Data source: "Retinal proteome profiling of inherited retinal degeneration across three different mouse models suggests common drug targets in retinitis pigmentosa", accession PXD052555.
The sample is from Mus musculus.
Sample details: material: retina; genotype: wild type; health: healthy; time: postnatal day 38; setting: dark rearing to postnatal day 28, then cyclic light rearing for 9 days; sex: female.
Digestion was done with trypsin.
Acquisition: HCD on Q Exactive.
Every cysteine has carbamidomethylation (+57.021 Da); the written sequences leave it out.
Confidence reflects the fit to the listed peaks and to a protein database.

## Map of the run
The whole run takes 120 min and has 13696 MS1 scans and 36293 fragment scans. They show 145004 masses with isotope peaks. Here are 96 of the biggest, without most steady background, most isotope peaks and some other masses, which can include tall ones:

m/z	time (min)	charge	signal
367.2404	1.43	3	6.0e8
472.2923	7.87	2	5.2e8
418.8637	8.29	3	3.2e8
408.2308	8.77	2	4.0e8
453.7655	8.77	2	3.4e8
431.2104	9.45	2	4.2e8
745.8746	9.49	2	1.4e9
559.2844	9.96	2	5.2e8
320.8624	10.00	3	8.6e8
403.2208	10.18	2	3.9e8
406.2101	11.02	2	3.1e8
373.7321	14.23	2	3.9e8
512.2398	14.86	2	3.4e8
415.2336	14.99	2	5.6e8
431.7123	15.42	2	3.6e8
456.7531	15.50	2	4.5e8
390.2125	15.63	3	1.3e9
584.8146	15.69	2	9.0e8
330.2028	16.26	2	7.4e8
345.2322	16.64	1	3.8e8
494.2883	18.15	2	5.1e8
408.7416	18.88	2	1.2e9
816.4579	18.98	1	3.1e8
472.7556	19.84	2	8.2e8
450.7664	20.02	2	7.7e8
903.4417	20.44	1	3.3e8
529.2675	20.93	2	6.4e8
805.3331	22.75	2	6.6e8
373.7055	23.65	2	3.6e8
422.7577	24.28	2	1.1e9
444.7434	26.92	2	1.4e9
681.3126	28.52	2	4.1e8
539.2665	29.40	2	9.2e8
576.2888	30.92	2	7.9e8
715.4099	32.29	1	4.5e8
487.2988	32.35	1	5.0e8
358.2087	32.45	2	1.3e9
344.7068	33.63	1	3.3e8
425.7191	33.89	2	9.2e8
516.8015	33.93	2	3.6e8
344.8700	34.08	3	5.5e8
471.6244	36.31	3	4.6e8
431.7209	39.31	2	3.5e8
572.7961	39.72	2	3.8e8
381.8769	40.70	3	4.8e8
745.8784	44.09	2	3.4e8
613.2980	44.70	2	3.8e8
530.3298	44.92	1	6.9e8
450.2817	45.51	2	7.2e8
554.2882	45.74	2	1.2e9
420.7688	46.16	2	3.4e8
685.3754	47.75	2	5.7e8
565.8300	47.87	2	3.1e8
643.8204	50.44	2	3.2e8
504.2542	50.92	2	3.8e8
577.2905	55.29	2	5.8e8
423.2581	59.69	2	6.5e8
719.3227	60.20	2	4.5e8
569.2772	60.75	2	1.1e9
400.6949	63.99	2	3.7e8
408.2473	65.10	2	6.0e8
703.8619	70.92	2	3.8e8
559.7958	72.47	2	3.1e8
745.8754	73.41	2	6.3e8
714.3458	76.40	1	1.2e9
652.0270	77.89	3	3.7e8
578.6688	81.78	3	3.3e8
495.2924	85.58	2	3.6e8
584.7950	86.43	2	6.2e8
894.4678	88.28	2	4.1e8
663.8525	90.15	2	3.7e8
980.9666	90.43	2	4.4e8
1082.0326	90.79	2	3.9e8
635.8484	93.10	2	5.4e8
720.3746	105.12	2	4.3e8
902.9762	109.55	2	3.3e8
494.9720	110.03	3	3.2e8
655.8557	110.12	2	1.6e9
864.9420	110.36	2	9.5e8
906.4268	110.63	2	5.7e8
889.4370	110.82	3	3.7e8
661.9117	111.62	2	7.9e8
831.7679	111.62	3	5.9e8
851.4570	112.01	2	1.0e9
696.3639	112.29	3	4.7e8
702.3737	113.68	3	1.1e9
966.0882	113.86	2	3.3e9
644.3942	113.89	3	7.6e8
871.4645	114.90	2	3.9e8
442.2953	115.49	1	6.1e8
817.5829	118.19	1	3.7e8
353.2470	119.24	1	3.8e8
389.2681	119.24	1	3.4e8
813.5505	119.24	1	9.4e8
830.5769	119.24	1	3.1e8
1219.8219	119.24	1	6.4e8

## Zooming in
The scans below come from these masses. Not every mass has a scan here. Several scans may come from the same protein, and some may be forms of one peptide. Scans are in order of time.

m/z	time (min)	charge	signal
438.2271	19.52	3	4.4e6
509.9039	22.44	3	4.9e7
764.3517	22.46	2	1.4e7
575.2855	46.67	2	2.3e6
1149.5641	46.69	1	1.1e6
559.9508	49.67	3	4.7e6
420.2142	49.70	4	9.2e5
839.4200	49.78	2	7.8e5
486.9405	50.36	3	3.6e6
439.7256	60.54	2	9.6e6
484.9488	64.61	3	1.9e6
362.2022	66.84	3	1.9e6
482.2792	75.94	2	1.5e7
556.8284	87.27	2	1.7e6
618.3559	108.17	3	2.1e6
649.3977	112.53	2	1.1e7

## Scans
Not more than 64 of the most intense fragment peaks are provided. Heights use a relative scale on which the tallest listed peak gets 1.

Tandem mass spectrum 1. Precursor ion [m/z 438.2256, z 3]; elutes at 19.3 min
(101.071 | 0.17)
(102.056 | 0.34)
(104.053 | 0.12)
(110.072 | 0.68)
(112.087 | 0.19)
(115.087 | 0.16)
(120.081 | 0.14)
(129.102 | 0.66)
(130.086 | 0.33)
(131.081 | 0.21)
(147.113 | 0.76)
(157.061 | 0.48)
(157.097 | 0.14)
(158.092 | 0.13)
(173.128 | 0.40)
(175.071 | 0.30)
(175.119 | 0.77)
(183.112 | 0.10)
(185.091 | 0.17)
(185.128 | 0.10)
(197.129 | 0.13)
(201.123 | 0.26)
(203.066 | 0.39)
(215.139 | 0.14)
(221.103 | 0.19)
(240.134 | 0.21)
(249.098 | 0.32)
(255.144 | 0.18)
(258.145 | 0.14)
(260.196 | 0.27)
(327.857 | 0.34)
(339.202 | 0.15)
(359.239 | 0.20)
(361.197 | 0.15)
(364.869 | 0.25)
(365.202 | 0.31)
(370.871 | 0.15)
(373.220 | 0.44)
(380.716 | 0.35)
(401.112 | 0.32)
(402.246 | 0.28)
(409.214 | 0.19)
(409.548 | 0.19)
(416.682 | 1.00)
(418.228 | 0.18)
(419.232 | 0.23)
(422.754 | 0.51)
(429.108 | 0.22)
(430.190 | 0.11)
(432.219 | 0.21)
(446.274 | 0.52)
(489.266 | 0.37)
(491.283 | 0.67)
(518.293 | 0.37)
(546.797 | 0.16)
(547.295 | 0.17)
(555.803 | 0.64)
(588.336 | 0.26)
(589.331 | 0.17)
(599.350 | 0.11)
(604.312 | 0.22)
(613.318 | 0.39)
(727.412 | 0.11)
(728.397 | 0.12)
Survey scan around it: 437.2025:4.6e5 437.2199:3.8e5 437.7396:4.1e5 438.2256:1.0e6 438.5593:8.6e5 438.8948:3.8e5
Annotated peaks: {"y1": 175.119, "y3": 359.239, "y5": 589.331, "y6^2": 373.220, "y7^2": 422.754, "y8^2": 491.283, "y8^3": 327.857, "y9^2": 555.803, "y9^3": 370.871, "y10^2": 613.318, "y10^3": 409.214, "b2": 203.066, "y1-NH3": 158.092, "y9-H2O^2": 546.797, "y9-NH3^2": 547.295, "y10-H2O^2": 604.312, "a2": 175.071, "parent-H2O^3": 432.219, "immonium E": 102.056, "immonium H": 110.072, "immonium R-NH3": 112.087, "y10^3+i": 409.548}
Best candidate: SDEHVRTELAR
Assignment confidence: 99%
Protein: Rho-related GTP-binding protein RhoB (Rhob, P62746)

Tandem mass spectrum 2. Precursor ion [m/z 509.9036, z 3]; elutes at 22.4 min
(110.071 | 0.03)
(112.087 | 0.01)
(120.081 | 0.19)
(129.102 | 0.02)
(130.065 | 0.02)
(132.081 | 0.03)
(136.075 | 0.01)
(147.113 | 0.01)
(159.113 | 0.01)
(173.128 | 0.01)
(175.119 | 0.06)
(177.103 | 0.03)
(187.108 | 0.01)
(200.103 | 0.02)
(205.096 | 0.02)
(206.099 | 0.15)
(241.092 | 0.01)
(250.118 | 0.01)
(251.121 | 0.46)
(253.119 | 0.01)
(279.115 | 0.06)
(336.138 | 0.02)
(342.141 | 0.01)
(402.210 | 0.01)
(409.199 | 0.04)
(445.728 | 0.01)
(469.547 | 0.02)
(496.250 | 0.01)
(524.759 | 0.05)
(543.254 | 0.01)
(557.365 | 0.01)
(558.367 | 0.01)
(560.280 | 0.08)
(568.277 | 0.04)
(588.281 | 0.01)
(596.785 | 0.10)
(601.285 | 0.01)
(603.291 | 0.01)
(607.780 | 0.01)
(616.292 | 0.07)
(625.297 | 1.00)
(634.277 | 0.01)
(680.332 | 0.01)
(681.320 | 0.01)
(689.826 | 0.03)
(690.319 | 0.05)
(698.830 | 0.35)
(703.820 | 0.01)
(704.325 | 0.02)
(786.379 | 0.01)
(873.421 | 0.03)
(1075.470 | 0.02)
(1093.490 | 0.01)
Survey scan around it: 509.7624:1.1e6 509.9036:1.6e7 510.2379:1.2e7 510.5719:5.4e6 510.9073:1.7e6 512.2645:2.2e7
Annotated peaks: {"y1": 175.119, "y5": 560.280, "y7^2": 402.210, "y8^2": 445.728, "y9^2": 496.250, "y10^2": 524.759, "y11^2": 568.277, "y12^2": 596.785, "y13^2": 625.297, "y14^2": 698.830, "b2": 279.115, "b3": 336.138, "y5-NH3": 543.254, "y7-NH3": 786.379, "y8-NH3": 873.421, "y12-NH3^2": 588.281, "y13-H2O^2": 616.292, "y14-H2O^2": 689.826, "y14-NH3^2": 690.319, "a2": 251.121, "FG-CO internal": 177.103, "FG internal": 205.096, "immonium R-NH3": 112.087, "immonium F": 120.081}
Best candidate: MFGGSGTSSRPSSNR
Assignment confidence: 99%
Protein: Vimentin (Vim, P20152)

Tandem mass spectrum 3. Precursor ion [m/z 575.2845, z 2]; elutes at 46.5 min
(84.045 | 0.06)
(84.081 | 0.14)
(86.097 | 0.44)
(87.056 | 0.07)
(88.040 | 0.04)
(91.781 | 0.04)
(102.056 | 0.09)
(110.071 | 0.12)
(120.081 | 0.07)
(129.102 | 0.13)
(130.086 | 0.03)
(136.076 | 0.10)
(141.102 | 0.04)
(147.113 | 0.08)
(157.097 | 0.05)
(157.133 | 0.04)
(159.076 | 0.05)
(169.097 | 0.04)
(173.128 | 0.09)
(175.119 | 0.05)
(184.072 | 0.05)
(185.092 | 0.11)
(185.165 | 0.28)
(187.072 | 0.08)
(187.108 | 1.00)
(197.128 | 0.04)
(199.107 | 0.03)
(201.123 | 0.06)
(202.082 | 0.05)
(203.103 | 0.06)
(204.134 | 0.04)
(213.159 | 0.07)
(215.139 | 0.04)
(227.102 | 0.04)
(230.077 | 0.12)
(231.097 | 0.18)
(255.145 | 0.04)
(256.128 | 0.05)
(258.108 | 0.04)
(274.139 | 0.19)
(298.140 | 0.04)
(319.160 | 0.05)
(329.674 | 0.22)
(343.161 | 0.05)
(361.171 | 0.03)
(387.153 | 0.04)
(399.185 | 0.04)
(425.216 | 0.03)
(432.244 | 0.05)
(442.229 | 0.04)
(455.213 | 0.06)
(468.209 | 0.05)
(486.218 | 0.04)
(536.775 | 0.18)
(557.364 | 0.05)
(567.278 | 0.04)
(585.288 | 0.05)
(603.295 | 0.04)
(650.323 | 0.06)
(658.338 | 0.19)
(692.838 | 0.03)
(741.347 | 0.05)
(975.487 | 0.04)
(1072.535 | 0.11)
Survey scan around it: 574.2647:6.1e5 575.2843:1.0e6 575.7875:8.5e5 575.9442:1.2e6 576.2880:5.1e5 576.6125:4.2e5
Annotated peaks: {"y2": 187.108, "y3": 274.139, "b2": 231.097, "b6": 603.295, "y2-H2O": 169.097, "y3-H2O": 256.128, "y5-H2O": 442.229, "b4-H2O": 399.185, "b5-H2O": 486.218, "b6-H2O": 585.288, "a2": 203.103, "SSVS internal": 361.171, "immonium E-H2O": 84.045, "immonium E": 102.056}
Best candidate: TEVSSVSSVSPA
Assignment confidence: 90%
Protein: Medium-wave-sensitive opsin 1 (Opn1mw, O35599)

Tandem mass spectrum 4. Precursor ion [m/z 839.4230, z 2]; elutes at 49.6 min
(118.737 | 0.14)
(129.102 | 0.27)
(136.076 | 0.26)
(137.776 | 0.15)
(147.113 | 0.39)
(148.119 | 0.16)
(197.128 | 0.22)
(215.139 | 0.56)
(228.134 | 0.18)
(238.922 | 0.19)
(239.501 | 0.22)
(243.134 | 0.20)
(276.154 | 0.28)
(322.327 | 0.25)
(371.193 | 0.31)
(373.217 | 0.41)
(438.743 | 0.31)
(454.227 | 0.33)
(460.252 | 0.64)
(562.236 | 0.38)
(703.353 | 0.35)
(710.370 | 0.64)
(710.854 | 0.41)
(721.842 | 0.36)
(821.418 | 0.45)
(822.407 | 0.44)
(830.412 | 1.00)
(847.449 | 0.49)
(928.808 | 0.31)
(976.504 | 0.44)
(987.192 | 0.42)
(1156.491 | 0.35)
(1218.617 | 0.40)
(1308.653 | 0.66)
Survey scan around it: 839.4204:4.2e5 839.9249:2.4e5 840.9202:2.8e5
Annotated peaks: {"y1": 147.113, "y4": 460.252, "y7": 847.449, "y8": 976.504, "b2": 243.134, "b3": 371.193, "y1-H2O": 129.102, "b4-H2O": 454.227, "a2": 215.139, "parent-H2O^2": 830.412}
Best candidate: ELQTMVEHHLGQQK
Assignment confidence: 90%
Protein: Protein phosphatase 1 regulatory subunit 1A (Ppp1r1a, Q9ERT9)

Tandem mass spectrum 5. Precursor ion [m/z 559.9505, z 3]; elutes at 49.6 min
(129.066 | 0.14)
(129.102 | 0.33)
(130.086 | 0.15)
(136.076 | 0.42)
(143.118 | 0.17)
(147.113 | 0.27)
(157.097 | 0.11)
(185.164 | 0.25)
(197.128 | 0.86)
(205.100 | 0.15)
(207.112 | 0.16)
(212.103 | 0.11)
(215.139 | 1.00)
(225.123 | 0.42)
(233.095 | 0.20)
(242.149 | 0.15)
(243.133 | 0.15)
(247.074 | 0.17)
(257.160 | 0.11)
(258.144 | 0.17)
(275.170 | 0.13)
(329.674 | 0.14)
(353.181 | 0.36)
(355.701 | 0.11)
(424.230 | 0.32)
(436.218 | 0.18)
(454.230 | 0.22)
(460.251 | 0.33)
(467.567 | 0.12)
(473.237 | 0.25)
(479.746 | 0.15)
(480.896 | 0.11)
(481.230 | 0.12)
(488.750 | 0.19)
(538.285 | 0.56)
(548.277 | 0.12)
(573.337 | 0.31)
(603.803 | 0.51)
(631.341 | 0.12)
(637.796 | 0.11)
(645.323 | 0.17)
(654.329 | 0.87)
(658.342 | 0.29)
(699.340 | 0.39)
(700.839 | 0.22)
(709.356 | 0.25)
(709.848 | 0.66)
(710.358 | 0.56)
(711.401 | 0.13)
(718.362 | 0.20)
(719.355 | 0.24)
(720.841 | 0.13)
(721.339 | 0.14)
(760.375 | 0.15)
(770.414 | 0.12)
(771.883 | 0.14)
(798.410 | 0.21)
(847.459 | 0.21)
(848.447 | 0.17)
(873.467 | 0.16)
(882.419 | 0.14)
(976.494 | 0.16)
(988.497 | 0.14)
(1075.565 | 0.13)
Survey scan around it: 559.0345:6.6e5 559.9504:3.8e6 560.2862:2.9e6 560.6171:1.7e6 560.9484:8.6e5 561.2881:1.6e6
Same neutral mass as scan 4, at another charge and at about the same time. Recurring here: that scan's b2, y1, y4, y7 and y8.
Annotated peaks: {"y1": 147.113, "y2": 275.170, "y4": 460.251, "y5": 573.337, "y6^2": 355.701, "y7": 847.459, "y7^2": 424.230, "y8": 976.494, "y8^2": 488.750, "y9": 1075.565, "y9^2": 538.285, "y10^2": 603.803, "y11^2": 654.329, "y12^2": 718.362, "b2": 243.133, "y1-H2O": 129.102, "y1-NH3": 130.086, "y2-H2O": 257.160, "y2-NH3": 258.144, "y8-H2O^2": 479.746, "y11-H2O^2": 645.323, "y12-H2O^2": 709.356, "y12-NH3^2": 709.848, "b2-H2O": 225.123, "b3-H2O": 353.181, "b4-H2O": 454.230, "a2": 215.139, "TM-CO internal": 205.100, "TM internal": 233.095, "LQ internal": 242.149}
Best candidate: ELQTMVEHHLGQQK
Assignment confidence: 99%
Protein: Protein phosphatase 1 regulatory subunit 1A (Ppp1r1a, Q9ERT9)

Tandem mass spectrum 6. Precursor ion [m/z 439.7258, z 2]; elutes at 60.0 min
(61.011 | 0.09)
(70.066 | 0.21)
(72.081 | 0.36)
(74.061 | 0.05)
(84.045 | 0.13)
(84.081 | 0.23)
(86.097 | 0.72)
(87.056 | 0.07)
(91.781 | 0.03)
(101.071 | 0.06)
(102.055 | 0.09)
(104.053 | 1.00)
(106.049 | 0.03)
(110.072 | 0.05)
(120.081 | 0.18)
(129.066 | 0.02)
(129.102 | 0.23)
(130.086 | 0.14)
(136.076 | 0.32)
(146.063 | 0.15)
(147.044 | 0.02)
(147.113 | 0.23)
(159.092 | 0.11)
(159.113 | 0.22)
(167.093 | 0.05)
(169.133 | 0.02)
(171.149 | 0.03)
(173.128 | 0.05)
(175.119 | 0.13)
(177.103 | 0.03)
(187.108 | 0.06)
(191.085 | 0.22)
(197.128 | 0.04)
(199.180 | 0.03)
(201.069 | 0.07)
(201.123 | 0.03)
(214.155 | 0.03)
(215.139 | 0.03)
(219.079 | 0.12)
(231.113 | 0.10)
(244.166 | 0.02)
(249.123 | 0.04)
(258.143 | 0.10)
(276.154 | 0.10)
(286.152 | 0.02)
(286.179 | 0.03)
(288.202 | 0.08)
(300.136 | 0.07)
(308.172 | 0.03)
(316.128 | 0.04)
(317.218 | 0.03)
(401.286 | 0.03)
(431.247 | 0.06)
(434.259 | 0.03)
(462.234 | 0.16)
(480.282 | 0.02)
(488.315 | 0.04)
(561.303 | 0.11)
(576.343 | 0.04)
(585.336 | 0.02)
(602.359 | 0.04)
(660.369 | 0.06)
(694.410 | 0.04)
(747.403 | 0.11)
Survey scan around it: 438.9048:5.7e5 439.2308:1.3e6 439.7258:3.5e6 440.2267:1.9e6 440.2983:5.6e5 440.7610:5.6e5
Annotated peaks: {"y1": 147.113, "y2": 276.154, "y3": 462.234, "y4": 561.303, "y5": 660.369, "y6": 747.403, "b2": 219.079, "y1-H2O": 129.102, "y1-NH3": 130.086, "y2-H2O": 258.143, "b2-H2O": 201.069, "b3-H2O": 300.136, "a2": 191.085, "SV-CO internal": 159.113, "SV internal": 187.108, "VW internal": 286.152, "WE internal": 316.128, "immonium V": 72.081, "immonium E-H2O": 84.045, "immonium K-NH3": 84.081, "immonium E": 102.055, "immonium M": 104.053, "immonium W": 159.092}
Best candidate: MSVVWEK
Assignment confidence: 99%
Protein: Dihydropyrimidinase-related protein 4 (Dpysl4, O35098)

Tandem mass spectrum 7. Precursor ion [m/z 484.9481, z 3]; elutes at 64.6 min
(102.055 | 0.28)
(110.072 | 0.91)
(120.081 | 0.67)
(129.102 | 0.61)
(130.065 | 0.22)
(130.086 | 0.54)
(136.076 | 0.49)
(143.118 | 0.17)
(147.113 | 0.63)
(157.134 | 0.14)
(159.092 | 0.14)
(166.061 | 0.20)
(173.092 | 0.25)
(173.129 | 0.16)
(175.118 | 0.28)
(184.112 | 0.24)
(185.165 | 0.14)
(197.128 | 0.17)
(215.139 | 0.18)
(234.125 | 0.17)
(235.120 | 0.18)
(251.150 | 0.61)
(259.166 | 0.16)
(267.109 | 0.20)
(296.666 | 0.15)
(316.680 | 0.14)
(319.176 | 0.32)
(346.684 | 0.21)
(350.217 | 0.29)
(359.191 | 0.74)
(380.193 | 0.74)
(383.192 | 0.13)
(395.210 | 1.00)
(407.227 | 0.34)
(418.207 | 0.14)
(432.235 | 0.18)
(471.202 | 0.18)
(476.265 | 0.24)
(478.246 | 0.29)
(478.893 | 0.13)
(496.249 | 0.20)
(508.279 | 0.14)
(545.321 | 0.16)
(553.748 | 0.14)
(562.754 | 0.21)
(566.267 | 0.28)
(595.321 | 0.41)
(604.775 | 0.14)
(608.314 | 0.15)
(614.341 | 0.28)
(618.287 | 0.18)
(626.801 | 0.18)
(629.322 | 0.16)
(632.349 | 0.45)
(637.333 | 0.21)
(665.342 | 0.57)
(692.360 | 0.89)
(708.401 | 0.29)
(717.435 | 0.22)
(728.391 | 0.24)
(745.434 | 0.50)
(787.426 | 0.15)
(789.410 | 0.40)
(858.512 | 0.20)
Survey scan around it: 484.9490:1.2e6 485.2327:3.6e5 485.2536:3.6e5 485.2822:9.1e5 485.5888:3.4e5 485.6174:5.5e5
Annotated peaks: {"y1": 147.113, "y3": 359.191, "y4": 496.249, "y5": 595.321, "y6": 708.401, "b3": 432.235, "b4": 545.321, "b5": 632.349, "b5^2": 316.680, "b6": 745.434, "b7": 858.512, "y1-H2O": 129.102, "y1-NH3": 130.086, "y4-H2O": 478.246, "b5-H2O": 614.341, "a6": 717.435, "LVH internal": 350.217, "immonium H": 110.072, "immonium F": 120.081}
Best candidate: FRQLSILVHPDK
Assignment confidence: 99%
Protein: DnaJ homolog subfamily C member 8 (Dnajc8, Q6NZB0)

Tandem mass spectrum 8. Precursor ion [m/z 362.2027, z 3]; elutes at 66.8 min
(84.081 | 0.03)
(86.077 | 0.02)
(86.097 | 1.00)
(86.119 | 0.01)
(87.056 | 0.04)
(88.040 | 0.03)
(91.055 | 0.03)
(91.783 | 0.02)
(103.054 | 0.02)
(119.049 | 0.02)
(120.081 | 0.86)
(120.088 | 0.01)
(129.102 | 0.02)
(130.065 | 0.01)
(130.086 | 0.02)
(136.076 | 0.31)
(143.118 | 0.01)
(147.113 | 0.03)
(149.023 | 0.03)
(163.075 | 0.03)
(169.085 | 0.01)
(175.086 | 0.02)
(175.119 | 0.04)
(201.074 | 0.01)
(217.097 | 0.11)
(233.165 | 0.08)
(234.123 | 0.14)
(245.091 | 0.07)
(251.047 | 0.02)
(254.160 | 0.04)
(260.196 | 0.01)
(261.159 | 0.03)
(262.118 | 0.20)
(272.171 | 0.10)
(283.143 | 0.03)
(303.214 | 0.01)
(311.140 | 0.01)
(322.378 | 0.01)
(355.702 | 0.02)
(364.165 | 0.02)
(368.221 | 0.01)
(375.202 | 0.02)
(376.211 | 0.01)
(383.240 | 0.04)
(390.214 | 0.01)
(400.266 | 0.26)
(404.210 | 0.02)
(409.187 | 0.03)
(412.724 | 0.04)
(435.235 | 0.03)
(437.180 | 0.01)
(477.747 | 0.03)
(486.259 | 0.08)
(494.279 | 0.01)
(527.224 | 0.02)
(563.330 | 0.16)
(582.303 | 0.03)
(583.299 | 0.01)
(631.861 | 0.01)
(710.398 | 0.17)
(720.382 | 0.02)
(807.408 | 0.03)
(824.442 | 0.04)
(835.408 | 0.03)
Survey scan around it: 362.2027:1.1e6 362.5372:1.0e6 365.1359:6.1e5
Annotated peaks: {"y1": 147.113, "y2": 303.214, "y3": 400.266, "y4": 563.330, "y5": 710.398, "y5^2": 355.702, "y6": 824.442, "y6^2": 412.724, "y7^2": 486.259, "b2": 261.159, "b3": 375.202, "y1-H2O": 129.102, "y1-NH3": 130.086, "y3-NH3": 383.240, "y6-NH3": 807.408, "y6-NH3^2": 404.210, "y7-NH3^2": 477.747, "a2": 233.165, "FN-CO internal": 234.123, "PR internal": 254.160, "FN internal": 262.118, "FY-CO internal": 283.143, "FY internal": 311.140, "FNF internal": 409.187, "immonium K-NH3": 84.081, "immonium L/I": 86.097, "immonium N": 87.056, "immonium F": 120.081, "immonium Y": 136.076}
Best candidate: IFNFYPRK
Assignment confidence: 99%
Protein: Dihydropyrimidinase-related protein 4 (Dpysl4, O35098)

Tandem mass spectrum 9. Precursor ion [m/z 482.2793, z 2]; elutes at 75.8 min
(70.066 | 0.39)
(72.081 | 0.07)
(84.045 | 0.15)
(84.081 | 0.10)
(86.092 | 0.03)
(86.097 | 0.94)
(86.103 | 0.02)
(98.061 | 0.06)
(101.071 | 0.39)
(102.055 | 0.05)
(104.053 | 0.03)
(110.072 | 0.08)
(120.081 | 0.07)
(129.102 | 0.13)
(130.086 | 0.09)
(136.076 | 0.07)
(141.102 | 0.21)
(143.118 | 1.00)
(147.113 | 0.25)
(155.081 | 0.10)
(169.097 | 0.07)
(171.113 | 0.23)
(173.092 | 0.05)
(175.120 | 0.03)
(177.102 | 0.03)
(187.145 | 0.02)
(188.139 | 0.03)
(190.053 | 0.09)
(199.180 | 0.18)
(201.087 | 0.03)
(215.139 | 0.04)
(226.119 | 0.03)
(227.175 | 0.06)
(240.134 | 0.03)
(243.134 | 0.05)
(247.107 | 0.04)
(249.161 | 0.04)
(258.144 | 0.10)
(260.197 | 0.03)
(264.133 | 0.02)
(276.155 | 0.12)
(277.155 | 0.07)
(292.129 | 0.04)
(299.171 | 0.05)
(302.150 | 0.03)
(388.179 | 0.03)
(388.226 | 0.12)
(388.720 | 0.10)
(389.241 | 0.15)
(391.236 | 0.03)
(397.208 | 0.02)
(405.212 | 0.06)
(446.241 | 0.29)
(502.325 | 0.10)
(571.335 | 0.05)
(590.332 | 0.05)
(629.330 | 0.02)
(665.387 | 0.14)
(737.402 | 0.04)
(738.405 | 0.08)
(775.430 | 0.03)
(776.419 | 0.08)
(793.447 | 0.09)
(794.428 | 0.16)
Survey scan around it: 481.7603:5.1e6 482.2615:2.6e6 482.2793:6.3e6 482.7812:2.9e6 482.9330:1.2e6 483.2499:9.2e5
Annotated peaks: {"y1": 147.113, "y2": 276.155, "y3": 389.241, "y4": 502.325, "y5": 665.387, "y6": 793.447, "b2": 171.113, "b3": 299.171, "y1-H2O": 129.102, "y1-NH3": 130.086, "y2-H2O": 258.144, "y6-H2O": 775.430, "y6-NH3": 776.419, "a2": 143.118, "LL-CO internal": 199.180, "LE-CO internal": 215.139, "LL internal": 227.175, "LE internal": 243.134, "YL-CO internal": 249.161, "QY-CO internal": 264.133, "YL internal": 277.155, "QY internal": 292.129, "LQY internal": 405.212, "immonium E-H2O": 84.045, "immonium K-NH3": 84.081, "immonium L/I": 86.097, "immonium Q": 101.071, "immonium E": 102.055, "immonium Y": 136.076}
Best candidate: GLQYLLEK
Assignment confidence: 99%
Protein: Beta-crystallin B2 (Crybb2, P62696)

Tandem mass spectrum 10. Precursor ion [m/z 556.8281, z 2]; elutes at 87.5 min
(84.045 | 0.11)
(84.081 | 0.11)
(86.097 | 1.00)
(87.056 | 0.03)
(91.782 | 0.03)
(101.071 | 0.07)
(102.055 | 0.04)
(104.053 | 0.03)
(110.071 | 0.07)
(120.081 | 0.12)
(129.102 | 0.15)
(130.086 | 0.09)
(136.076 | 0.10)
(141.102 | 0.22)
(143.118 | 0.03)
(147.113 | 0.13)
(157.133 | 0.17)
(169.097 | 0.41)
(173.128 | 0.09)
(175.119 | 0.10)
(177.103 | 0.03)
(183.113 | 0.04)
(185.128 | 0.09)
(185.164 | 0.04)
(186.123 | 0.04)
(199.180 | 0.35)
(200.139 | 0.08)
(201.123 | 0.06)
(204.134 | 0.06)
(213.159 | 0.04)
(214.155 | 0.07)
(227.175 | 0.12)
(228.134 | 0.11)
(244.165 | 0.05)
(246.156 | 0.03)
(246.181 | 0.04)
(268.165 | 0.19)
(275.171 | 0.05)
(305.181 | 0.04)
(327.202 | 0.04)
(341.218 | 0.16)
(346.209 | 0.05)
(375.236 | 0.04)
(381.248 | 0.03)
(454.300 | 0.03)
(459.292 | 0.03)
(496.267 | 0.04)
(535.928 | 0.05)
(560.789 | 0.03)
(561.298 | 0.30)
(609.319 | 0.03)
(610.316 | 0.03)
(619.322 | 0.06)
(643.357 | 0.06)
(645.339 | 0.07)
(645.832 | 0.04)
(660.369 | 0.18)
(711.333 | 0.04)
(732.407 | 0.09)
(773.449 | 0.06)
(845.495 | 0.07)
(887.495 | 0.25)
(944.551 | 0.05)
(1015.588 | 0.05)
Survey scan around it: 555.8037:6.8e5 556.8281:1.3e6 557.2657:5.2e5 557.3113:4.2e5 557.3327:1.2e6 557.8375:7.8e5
Annotated peaks: {"y1": 147.113, "y2": 204.134, "y3": 275.171, "y4": 346.209, "y5": 459.292, "y6": 619.322, "y7": 732.407, "y8": 845.495, "y9": 944.551, "y10": 1015.588, "b2": 169.097, "b3": 268.165, "b4": 381.248, "y1-H2O": 129.102, "y1-NH3": 130.086, "y2-H2O": 186.123, "a2": 141.102, "immonium K-NH3": 84.081, "immonium L/I": 86.097}
Best candidate: PAVLLCLAAGK
Assignment confidence: 99%
Protein: Trans-1,2-dihydrobenzene-1,2-diol dehydrogenase (Dhdh, Q9DBB8)

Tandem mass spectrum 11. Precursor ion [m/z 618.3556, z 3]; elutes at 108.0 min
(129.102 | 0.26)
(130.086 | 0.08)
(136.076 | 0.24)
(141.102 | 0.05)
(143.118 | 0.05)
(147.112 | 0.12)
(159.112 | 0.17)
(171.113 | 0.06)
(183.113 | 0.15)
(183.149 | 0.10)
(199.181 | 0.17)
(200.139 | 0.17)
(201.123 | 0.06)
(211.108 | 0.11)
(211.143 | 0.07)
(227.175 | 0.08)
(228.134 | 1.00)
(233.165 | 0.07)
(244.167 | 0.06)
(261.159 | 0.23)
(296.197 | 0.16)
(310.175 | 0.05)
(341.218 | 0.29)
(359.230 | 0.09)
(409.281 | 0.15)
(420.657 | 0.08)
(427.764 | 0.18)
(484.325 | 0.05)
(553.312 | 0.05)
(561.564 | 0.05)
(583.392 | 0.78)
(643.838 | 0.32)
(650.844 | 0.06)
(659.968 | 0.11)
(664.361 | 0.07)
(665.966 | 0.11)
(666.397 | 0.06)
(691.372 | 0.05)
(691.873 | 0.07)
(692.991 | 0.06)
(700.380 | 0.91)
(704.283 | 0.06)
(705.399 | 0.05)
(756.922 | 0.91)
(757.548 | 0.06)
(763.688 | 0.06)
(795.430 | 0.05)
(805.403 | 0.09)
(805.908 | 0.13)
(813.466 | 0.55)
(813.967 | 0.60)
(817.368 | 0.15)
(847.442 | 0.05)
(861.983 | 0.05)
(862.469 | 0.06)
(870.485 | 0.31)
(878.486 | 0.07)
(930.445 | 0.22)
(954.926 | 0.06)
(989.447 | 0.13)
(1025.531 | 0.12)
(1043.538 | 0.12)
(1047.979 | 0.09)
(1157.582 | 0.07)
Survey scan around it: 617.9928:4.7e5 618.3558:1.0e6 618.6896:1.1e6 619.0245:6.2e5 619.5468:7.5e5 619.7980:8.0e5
Annotated peaks: {"y5": 583.392, "y7^2": 427.764, "y11^2": 643.838, "y12^2": 700.380, "y13^2": 756.922, "y14^2": 813.466, "y15^2": 870.485, "b2": 228.134, "b3": 341.218, "y12-H2O^2": 691.372, "y12-NH3^2": 691.873, "b2-NH3": 211.108, "a2": 200.139, "LS-H2O internal": 183.113, "PL-CO internal": 183.149, "II-CO internal": 199.181, "LS internal": 201.123, "PL internal": 211.143, "II internal": 227.175, "y14^2+i": 813.967}
Best candidate: INIILSETDRDPLRVV
Assignment confidence: 90%
Protein: NIF3-like protein 1 (Nif3l1, Q9EQ80)

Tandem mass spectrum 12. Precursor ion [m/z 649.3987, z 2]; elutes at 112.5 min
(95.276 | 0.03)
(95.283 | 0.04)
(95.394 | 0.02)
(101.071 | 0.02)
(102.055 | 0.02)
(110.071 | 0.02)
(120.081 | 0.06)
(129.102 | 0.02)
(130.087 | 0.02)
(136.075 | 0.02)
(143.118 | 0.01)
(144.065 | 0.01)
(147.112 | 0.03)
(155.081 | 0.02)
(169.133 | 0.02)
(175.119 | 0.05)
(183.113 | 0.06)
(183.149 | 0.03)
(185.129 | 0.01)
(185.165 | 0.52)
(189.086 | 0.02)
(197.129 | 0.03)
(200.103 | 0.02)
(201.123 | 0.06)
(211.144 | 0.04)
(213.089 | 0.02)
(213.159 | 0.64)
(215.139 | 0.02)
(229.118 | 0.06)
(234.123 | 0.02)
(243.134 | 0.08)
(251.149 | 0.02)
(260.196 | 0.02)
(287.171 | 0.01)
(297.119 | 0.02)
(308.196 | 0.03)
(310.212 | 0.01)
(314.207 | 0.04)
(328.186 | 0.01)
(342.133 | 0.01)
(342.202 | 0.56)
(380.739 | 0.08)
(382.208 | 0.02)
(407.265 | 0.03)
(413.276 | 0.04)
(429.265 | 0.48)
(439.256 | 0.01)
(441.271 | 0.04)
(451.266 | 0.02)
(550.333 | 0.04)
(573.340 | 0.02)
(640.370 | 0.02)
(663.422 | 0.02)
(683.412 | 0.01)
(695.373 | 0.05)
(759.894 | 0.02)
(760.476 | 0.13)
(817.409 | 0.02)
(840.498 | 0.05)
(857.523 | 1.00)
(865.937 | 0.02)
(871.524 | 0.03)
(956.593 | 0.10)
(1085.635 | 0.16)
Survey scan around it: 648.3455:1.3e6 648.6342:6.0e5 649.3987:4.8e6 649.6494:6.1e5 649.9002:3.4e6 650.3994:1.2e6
Annotated peaks: {"y1": 175.119, "y3": 451.266, "y4": 550.333, "y5": 663.422, "y6": 760.476, "y6^2": 380.739, "y7": 857.523, "y7^2": 429.265, "y8": 956.593, "y9": 1085.635, "b2": 213.159, "b3": 342.202, "b4": 441.271, "y7-NH3": 840.498, "a2": 185.165, "a3": 314.207, "a4": 413.276, "VP-CO internal": 169.133, "PI-CO internal": 183.149, "VP internal": 197.129, "EV-CO internal": 201.123, "PI internal": 211.144, "LE-CO internal": 215.139, "EV internal": 229.118, "LE internal": 243.134, "PPI internal": 308.196, "PIV internal": 310.212, "VPPI internal": 407.265, "LEVP internal": 439.256, "PPIVYL internal": 683.412, "immonium E": 102.055, "immonium Y": 136.075}
Best candidate: VLEVPPIVYLR
Assignment confidence: 99%
Protein: Cytosolic acyl coenzyme A thioester hydrolase (Acot7, Q91V12)

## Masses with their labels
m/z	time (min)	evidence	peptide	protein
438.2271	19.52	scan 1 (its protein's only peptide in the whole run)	SDEHVRTELAR	Rhob (rests on one peptide)
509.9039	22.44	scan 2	MFGGSGTSSRPSSNR	Vim
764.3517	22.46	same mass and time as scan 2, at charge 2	MFGGSGTSSRPSSNR	Vim
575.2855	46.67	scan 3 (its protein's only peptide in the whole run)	TEVSSVSSVSPA	Opn1mw (rests on one peptide)
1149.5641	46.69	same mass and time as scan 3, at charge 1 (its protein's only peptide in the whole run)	TEVSSVSSVSPA	Opn1mw (rests on one peptide)
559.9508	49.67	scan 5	ELQTMVEHHLGQQK	Ppp1r1a
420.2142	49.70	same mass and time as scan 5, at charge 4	ELQTMVEHHLGQQK	Ppp1r1a
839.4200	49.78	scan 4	ELQTMVEHHLGQQK	Ppp1r1a
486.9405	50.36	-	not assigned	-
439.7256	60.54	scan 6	MSVVWEK	Dpysl4
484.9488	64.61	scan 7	FRQLSILVHPDK	Dnajc8
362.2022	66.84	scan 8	IFNFYPRK	Dpysl4
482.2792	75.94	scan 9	GLQYLLEK	Crybb2
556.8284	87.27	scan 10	PAVLLCLAAGK	Dhdh
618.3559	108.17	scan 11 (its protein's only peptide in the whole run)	INIILSETDRDPLRVV	Nif3l1 (rests on one peptide)
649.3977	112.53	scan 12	VLEVPPIVYLR	Acot7

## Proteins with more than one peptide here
- Scans 6 and 8: 2 peptides of Dihydropyrimidinase-related protein 4 (Dpysl4, O35098). These scans cover residues 362-368 and 391-398 of its 572 residues.